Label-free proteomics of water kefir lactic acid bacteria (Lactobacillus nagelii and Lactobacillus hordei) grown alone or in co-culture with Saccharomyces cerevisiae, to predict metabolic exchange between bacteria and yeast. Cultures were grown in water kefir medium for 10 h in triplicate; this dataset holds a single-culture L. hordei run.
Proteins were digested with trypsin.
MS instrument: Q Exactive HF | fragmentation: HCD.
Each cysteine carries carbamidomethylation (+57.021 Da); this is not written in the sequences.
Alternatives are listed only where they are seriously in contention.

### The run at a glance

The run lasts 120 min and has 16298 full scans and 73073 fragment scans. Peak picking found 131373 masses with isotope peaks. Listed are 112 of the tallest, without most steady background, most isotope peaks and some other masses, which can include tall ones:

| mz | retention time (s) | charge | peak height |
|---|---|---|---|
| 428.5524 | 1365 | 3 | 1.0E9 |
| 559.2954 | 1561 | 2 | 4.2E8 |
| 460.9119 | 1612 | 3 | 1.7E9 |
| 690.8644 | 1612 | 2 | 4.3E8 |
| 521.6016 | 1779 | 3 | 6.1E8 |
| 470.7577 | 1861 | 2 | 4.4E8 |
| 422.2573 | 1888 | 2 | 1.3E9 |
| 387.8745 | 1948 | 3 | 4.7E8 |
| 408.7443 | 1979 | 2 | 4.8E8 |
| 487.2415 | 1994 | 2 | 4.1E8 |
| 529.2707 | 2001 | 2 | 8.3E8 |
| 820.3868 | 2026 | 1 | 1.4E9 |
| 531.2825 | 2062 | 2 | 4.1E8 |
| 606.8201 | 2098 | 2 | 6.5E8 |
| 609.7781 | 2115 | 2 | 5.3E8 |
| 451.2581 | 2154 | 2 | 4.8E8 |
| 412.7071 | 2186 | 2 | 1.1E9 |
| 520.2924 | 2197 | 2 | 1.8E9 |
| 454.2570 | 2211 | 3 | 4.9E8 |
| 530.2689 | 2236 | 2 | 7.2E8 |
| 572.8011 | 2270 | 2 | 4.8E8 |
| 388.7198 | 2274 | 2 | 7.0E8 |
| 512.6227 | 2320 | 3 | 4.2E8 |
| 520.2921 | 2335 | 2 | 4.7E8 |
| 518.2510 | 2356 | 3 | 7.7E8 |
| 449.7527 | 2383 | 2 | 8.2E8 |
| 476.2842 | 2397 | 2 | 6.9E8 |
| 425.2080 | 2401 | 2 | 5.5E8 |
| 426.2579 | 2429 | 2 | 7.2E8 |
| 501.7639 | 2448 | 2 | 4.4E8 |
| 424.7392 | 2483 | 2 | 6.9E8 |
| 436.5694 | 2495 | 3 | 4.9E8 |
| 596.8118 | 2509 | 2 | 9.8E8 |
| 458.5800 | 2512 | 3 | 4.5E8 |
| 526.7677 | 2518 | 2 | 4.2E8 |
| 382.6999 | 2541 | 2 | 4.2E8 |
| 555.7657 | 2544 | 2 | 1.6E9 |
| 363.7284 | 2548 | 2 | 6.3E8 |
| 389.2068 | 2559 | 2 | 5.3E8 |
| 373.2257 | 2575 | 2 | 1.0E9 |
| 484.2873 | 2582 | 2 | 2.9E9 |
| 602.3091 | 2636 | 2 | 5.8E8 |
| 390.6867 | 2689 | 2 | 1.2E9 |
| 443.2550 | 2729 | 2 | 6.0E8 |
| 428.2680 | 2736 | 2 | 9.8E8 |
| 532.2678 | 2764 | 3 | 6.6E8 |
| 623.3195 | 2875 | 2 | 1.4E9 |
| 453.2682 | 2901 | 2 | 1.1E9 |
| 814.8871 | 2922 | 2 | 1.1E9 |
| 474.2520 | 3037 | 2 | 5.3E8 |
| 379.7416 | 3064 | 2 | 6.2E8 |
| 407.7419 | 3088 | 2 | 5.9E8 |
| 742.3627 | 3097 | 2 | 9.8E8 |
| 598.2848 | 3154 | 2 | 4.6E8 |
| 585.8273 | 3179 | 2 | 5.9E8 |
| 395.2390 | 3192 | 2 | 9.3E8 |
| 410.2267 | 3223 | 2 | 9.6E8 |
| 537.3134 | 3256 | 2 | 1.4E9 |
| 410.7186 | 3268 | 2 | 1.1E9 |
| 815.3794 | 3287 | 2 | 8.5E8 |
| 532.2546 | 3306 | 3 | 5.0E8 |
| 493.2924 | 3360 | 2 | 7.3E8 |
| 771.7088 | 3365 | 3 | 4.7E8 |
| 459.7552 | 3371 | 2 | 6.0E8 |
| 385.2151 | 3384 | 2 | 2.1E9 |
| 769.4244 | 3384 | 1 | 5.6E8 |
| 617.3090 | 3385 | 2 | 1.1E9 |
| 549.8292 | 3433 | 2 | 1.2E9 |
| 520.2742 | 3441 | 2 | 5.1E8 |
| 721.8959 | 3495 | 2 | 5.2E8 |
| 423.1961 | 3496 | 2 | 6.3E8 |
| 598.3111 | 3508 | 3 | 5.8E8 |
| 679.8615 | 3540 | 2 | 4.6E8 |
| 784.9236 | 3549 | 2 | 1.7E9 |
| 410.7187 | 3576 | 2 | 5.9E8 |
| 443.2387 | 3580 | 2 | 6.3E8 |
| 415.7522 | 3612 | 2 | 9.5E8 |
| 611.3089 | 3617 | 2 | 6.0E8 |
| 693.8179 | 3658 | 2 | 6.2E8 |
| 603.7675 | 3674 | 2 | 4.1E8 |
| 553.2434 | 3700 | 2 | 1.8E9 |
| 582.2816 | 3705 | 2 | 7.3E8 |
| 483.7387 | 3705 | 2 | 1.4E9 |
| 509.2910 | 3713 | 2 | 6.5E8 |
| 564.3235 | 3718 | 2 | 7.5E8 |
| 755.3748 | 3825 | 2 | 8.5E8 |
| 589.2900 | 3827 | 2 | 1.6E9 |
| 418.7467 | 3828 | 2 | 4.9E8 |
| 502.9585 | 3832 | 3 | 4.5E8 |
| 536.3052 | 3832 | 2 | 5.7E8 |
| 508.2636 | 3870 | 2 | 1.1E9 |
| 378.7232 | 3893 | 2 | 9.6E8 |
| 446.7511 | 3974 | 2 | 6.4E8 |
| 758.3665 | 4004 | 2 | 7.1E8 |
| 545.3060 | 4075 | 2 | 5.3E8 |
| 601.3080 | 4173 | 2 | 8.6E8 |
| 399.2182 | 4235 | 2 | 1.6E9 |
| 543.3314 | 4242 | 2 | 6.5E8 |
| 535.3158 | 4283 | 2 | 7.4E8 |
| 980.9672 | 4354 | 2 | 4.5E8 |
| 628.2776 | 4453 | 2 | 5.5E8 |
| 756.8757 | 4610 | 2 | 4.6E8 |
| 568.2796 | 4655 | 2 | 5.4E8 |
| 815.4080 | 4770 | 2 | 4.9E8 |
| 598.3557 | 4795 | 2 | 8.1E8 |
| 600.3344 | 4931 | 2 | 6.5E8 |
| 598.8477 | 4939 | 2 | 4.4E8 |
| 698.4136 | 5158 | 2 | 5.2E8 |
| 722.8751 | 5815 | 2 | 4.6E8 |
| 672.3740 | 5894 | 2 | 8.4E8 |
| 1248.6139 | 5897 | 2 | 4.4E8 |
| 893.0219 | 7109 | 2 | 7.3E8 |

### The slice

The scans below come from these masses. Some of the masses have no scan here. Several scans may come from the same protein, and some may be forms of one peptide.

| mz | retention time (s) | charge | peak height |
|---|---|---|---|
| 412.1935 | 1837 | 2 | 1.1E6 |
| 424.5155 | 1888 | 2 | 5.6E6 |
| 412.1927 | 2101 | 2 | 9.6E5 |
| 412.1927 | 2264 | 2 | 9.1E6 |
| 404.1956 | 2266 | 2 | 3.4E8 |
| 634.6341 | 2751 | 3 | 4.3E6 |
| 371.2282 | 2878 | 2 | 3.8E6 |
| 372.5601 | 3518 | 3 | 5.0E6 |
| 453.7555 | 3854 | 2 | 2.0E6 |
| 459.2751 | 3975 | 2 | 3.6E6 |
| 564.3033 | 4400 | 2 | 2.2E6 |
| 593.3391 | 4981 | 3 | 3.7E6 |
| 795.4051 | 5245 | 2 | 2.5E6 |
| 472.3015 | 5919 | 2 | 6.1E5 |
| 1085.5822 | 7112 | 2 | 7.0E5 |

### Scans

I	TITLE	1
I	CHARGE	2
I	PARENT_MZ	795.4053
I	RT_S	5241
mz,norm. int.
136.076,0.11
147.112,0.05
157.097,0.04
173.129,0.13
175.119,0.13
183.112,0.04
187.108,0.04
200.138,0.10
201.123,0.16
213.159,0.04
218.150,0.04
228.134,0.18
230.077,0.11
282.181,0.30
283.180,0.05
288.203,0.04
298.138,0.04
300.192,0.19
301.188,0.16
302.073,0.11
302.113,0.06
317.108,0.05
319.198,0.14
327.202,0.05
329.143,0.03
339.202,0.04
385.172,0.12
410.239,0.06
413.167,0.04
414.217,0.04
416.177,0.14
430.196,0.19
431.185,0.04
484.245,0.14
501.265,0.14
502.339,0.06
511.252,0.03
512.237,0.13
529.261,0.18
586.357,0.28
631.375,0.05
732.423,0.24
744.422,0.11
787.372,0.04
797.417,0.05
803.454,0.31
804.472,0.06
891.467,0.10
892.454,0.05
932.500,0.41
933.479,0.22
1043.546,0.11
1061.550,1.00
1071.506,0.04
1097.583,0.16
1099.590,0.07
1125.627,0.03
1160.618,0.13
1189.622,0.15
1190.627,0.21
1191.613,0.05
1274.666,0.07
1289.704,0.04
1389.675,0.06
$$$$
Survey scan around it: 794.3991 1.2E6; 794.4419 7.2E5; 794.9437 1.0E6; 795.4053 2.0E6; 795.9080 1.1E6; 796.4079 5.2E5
Marked peaks:
ion	m/z
a2	173.129
y1	175.119
b2-H2O	183.112
b2	201.123
internal DN	230.077
y2	288.203
b3-H2O	298.138
internal SDN	317.108
b4-NH3	413.167
internal SDNV	416.177
b4	430.196
a5	501.265
y4	502.339
b5-H2O	511.252
b5-NH3	512.237
b5	529.261
y5	631.375
y6	732.423
y7	803.454
y8	932.500
y9-H2O	1043.546
y9	1061.550
y10	1160.618
y11	1274.666
y12	1389.675
Peptide: LSDNVEEATETILR - 0.99
Probable second peptide in the scan: VSIVGAGIM(+15.99)GTPGITAK (2+), giving y1 147.112, b2 187.108, y2 218.150, b3 300.192, y3 319.198, y6 586.357, y8 744.422, y13 1189.622

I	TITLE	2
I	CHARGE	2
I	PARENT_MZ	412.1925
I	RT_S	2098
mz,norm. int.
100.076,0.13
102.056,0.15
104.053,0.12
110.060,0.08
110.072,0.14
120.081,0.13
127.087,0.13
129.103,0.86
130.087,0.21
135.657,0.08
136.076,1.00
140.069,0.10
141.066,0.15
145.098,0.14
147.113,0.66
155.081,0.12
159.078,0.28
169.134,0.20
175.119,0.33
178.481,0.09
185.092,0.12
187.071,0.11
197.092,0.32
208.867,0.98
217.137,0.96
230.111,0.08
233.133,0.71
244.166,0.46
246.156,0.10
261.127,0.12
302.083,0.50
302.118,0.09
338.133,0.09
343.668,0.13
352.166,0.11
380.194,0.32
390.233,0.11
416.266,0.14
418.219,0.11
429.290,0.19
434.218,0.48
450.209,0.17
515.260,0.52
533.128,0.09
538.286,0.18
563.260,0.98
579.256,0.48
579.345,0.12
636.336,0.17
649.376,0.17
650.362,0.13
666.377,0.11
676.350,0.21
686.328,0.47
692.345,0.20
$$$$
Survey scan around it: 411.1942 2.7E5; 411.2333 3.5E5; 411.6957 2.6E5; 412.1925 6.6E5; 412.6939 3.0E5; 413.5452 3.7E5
Marked peaks:
ion	m/z
Imm-E	102.056
Imm-M	104.053
y1	175.119
a2	233.133
y2	246.156
b2	261.127
parent-CH4SO^2	380.194
y4	434.218
y5	563.260
y6	676.350
Peptide: M(+15.99)LEGMAR - 0.50; M(+15.99)IEGMAR - 0.50

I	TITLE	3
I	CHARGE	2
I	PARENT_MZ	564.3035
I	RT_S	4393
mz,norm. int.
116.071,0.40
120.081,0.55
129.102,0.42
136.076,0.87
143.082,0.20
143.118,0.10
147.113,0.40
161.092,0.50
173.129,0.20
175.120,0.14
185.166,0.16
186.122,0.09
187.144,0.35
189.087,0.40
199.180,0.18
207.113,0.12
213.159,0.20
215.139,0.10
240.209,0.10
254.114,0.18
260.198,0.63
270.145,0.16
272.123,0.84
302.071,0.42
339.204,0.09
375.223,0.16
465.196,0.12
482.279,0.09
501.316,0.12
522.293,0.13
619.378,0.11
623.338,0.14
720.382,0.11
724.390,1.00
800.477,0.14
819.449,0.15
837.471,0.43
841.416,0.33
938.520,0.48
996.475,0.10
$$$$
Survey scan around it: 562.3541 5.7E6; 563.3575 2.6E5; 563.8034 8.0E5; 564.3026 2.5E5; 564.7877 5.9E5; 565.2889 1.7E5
Marked peaks:
ion	m/z
Imm-F	120.081
y1-H2O	129.102
y1	147.113
a2	161.092
internal TL-CO	187.144
b2	189.087
internal TL	215.139
y2	260.198
b3-H2O	272.123
y3	375.223
internal TTFD	465.196
y4	522.293
y5	623.338
y6	724.390
y7	837.471
y8	938.520
Peptide: STTLTTFDIK as its M+1 isotope - 0.99

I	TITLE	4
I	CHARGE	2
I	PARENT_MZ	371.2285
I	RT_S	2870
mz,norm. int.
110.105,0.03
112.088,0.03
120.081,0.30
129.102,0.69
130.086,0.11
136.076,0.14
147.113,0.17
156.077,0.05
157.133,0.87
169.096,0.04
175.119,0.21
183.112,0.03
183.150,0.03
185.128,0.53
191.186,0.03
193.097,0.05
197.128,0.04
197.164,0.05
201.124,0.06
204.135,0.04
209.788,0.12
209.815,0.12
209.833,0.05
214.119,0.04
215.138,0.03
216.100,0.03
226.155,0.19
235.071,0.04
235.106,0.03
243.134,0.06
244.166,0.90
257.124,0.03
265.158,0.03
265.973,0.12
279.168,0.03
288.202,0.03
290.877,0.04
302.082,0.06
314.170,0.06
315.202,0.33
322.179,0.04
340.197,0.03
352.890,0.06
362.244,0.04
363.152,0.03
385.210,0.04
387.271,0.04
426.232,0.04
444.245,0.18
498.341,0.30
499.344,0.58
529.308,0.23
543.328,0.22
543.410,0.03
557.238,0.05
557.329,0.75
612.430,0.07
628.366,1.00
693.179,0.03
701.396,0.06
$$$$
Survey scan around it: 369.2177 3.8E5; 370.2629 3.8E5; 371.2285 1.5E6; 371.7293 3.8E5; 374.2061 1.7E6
Marked peaks:
ion	m/z
y1-H2O	129.102
y1-NH3	130.086
y1	147.113
a2	157.133
internal AP	169.096
b2	185.128
internal LE-CO	215.138
y2-H2O	226.155
internal LE	243.134
y2	244.166
y5^2	279.168
internal ALE	314.170
y3	315.202
internal ALEA	385.210
y4-H2O	426.232
y4	444.245
y5	557.329
y6	628.366
Peptide: IALEAPK - 0.95

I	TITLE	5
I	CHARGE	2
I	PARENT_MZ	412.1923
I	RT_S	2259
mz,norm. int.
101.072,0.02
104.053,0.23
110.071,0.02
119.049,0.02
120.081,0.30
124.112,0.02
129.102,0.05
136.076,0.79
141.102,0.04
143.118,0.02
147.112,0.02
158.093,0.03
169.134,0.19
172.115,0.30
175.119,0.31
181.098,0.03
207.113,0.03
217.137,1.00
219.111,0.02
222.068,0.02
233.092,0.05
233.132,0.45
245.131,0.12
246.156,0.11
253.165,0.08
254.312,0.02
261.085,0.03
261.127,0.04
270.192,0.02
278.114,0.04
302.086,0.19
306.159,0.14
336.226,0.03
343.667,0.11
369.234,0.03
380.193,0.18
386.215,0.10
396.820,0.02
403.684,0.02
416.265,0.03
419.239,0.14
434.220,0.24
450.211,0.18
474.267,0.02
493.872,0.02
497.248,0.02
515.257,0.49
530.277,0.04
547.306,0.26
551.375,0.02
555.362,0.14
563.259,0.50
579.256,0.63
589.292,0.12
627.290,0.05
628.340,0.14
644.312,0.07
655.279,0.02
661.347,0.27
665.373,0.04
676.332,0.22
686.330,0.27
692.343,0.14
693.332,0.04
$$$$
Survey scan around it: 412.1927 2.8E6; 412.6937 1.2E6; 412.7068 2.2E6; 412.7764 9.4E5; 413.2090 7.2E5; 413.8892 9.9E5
Marked peaks:
ion	m/z
Imm-M	104.053
y1-NH3	158.093
y1	175.119
a2	217.137
b2	245.131
y2	246.156
parent-CH4SO^2	380.193
y4-CH4SO	386.215
parent-NH3^2	403.684
y4	450.211
y5-CH4SO	515.257
y5	579.256
y6-CH4SO	628.340
y6	692.343
Peptide: MLEGM(+15.99)AR - 0.45; MIEGM(+15.99)AR - 0.45; M(+15.99)LEGMAR - 0.05

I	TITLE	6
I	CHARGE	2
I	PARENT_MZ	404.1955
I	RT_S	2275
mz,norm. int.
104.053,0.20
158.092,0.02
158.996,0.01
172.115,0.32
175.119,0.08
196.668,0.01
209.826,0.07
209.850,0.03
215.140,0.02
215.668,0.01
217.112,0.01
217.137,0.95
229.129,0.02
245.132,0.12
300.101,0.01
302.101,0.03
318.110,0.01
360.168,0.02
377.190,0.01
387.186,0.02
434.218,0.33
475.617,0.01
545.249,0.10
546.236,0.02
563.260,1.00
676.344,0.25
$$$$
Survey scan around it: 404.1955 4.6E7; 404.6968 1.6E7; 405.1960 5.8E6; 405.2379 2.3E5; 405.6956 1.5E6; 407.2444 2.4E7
Marked peaks:
ion	m/z
Imm-M	104.053
y1-NH3	158.092
y1	175.119
a2	217.137
y2-NH3	229.129
b2	245.132
internal EGM-H2O	300.101
internal EGM	318.110
y3-NH3	360.168
y4	434.218
y5-H2O	545.249
y5-NH3	546.236
y5	563.260
y6	676.344
Peptide: MLEGMAR - 0.50; MIEGMAR - 0.50

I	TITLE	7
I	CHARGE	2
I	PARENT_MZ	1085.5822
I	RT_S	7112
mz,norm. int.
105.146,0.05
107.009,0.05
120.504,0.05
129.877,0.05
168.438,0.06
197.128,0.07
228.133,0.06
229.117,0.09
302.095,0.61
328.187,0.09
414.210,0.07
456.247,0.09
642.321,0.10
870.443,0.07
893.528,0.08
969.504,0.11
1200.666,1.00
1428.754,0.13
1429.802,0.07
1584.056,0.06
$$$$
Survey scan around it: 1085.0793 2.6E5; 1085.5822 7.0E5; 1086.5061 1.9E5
Marked peaks: no assignments
Peptide: unidentified

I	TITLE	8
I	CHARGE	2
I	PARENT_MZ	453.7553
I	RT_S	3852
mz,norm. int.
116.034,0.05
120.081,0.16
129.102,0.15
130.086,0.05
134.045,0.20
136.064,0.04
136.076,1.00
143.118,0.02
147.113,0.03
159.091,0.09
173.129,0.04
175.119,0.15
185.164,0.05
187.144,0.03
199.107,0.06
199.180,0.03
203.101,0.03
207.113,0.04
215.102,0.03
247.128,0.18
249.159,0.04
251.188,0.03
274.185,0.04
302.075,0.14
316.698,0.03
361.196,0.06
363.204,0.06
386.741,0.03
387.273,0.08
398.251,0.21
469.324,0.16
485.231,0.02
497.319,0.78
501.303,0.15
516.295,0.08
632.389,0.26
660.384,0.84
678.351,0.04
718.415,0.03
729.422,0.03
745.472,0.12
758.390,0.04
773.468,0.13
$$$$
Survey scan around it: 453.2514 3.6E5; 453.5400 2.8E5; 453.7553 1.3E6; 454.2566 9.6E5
Marked peaks:
ion	m/z
y1-H2O	116.034
y1	134.045
Imm-Y	136.076
y2	247.128
b4^2	249.159
b3	398.251
a4	469.324
b4	497.319
a5	632.389
b5	660.384
a6	745.472
b6	773.468
Peptide: RLQVYLD - 0.95

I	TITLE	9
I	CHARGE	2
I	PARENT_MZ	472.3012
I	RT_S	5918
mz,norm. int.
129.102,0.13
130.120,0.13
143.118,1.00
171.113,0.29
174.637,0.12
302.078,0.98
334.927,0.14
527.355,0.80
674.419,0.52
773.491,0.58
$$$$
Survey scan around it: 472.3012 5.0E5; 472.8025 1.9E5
Marked peaks:
ion	m/z
y1-H2O	129.102
a2	143.118
b2	171.113
y5	527.355
y6	674.419
y7	773.491
Peptide: GIVFPLGLK - 0.90

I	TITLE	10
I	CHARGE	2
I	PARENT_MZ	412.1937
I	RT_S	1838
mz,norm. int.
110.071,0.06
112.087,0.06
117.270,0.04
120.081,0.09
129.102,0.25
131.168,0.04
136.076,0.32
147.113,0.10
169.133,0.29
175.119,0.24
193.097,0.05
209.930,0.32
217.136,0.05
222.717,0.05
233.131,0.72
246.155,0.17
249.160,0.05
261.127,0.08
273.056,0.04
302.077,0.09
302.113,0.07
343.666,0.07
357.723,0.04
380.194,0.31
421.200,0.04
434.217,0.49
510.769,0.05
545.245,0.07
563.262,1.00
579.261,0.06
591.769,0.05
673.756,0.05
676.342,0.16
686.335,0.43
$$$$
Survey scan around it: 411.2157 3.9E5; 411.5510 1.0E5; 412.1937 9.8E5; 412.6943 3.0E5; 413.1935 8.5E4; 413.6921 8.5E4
Marked peaks:
ion	m/z
Imm-R-NH3	112.087
y1	175.119
a2	233.131
y2	246.155
b2	261.127
parent-CH4SO^2	380.194
y4	434.217
y5-H2O	545.245
y5	563.262
y6	676.342
Peptide: M(+15.99)LEGMAR - 0.50; M(+15.99)IEGMAR - 0.50

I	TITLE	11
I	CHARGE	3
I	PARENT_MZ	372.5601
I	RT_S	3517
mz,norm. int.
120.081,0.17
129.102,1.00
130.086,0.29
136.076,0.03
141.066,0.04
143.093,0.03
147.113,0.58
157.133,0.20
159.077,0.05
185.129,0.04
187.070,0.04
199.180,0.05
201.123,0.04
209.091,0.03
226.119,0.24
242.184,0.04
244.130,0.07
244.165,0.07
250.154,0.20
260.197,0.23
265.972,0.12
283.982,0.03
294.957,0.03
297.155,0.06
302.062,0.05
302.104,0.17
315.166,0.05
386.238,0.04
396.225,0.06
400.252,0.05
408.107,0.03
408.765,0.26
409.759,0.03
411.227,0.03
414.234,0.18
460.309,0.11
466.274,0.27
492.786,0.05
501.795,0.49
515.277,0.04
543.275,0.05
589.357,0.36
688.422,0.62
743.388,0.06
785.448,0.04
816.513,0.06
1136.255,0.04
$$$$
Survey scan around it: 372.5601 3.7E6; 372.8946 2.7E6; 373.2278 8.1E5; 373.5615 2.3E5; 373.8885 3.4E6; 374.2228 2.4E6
Marked peaks:
ion	m/z
y1-H2O	129.102
y1-NH3	130.086
y1	147.113
a2	157.133
internal AD-CO	159.077
b2	185.129
internal AD	187.070
internal SI	201.123
y2-H2O	242.184
internal DK	244.130
y2	260.197
internal ADK	315.166
y7-NH3^2	400.252
y7^2	408.765
b4-NH3	411.227
internal ADKV	414.234
y4	460.309
y8^2	466.274
y9-H2O^2	492.786
y9^2	501.795
y5	589.357
y6	688.422
b7	743.388
y7	816.513
Peptide: IADKVESILK - 0.99

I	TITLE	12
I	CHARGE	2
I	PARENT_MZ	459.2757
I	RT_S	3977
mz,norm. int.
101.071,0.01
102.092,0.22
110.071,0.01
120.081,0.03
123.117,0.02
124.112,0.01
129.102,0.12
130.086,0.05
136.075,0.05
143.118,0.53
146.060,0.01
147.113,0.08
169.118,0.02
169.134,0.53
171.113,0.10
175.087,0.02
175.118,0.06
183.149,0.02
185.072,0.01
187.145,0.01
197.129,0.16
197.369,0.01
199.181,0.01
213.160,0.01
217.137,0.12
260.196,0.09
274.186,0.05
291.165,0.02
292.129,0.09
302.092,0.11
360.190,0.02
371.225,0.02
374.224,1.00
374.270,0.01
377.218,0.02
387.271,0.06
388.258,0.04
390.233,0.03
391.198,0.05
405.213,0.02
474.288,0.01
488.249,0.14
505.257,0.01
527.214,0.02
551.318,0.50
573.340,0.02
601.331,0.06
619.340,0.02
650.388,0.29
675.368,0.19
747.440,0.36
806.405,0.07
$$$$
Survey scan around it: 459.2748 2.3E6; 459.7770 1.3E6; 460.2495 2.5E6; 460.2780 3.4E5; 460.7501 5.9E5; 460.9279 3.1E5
Marked peaks:
ion	m/z
Imm-Q	101.071
y1-H2O	129.102
y1-NH3	130.086
Imm-Y	136.075
a2	143.118
y1	147.113
internal PV-CO	169.134
b2	171.113
internal PV	197.129
y2	260.196
internal YQ	292.129
internal PVY	360.190
y3-NH3	371.225
y6^2	374.224
y3	388.258
internal VYQ	391.198
internal YQL	405.213
internal PVYQ	488.249
y4	551.318
internal PVYQL	601.331
y5	650.388
y6	747.440
Peptide: GLPVYQLK - 0.99
Probable second peptide in the scan: LMGLDVGSK (2+), giving y3 291.165, y4 390.233, y7 675.368, y8 806.405

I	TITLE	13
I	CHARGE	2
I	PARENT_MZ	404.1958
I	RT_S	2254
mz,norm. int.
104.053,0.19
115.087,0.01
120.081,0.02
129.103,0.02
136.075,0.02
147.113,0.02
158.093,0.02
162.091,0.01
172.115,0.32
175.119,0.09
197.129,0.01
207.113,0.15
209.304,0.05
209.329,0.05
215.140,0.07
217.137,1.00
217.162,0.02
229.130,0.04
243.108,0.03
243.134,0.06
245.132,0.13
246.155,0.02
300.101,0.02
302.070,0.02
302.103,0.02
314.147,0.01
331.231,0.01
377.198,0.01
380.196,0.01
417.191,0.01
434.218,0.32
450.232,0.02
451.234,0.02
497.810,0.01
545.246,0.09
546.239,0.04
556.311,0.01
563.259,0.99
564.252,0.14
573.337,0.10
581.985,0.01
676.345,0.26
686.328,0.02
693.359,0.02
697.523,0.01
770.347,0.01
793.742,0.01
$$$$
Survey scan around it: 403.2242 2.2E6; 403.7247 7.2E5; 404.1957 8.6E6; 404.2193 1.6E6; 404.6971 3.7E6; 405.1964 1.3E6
Marked peaks:
ion	m/z
Imm-M	104.053
y1-NH3	158.093
y1	175.119
internal LE-CO	215.140
a2	217.137
y2-NH3	229.130
internal LE	243.134
b2	245.132
y2	246.155
y3	377.198
y4-NH3	417.191
y4	434.218
y5-H2O	545.246
y5-NH3	546.239
y5	563.259
y6	676.345
Peptide: MLEGMAR - 0.50; MIEGMAR - 0.50

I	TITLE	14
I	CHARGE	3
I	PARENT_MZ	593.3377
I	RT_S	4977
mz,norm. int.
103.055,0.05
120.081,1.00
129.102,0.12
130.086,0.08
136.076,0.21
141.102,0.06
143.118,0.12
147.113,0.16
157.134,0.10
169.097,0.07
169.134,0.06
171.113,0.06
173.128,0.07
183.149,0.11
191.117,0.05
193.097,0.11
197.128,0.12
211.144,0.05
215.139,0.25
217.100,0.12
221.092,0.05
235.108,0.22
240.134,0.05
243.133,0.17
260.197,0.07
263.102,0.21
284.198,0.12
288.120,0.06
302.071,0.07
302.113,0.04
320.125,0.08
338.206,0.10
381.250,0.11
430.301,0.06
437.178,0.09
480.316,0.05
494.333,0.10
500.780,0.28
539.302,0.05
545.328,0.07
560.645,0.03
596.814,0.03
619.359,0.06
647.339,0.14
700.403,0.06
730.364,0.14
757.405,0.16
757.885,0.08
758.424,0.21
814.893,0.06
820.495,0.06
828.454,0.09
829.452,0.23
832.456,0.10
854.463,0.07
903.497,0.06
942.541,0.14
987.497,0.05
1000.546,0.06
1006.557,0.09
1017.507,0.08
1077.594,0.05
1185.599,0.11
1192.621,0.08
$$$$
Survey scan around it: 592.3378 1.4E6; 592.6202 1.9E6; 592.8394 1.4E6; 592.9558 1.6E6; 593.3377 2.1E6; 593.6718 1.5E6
Marked peaks:
ion	m/z
Imm-F	120.081
y1-H2O	129.102
y1-NH3	130.086
y1	147.113
a2	169.134
b2	197.128
internal IGI	284.198
internal PIGI	381.250
b5	480.316
internal PIGII	494.333
y6	730.364
y9	987.497
y11	1185.599
Peptide: VPIGIIPTGTVNNFAHK - 0.90
Probable second peptide in the scan: FDGYTDAADFKDGLLK (3+), giving y2 260.197, b2 263.102, b3 320.125, y4 430.301, y5 545.328, y7 820.495, y9 1006.557, y10 1077.594, y11 1192.621

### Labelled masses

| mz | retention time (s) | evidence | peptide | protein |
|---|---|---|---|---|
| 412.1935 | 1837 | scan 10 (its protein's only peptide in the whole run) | M(+15.99)LEGMAR (I or L uncertain) | atpE (rests on one peptide) |
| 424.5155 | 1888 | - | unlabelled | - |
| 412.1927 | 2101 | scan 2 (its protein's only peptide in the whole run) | M(+15.99)LEGMAR (I or L uncertain) | atpE (rests on one peptide) |
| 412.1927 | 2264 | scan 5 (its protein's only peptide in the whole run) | MLEGM(+15.99)AR (site uncertain) | atpE (rests on one peptide) |
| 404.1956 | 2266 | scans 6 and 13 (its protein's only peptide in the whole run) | MLEGMAR (I or L uncertain) | atpE (rests on one peptide) |
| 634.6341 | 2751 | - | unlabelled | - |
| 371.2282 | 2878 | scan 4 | IALEAPK | Diacylglycerol kinase (A0A3S6QM79) |
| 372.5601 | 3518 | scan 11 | IADKVESILK | Diacylglycerol kinase (A0A3S6QM79) |
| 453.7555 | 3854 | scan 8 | RLQVYLD | Diacylglycerol kinase (A0A3S6QM79) |
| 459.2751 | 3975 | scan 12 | GLPVYQLK | Diacylglycerol kinase (A0A3S6QM79) |
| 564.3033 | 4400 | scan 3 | STTLTTFDIK as its M+1 isotope | Diacylglycerol kinase (A0A3S6QM79) |
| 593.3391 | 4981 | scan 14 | VPIGIIPTGTVNNFAHK | Diacylglycerol kinase (A0A3S6QM79) |
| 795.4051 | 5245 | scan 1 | LSDNVEEATETILR | Diacylglycerol kinase (A0A3S6QM79) |
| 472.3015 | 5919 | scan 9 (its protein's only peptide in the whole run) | GIVFPLGLK | LytTR family transcriptional regulator (A0A3Q8C9D5) (rests on one peptide) |
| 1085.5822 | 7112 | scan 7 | unlabelled | - |

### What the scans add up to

- Scans 1, 3, 4, 8, 11, 12 and 14: 7 peptides of Diacylglycerol kinase (BSQ49_00860, A0A3S6QM79, Liquorilactobacillus hordei). These scans cover residues 21-30, 33-40, 51-57, 84-100, 103-116, 242-251 and 285-291 of its 291 residues.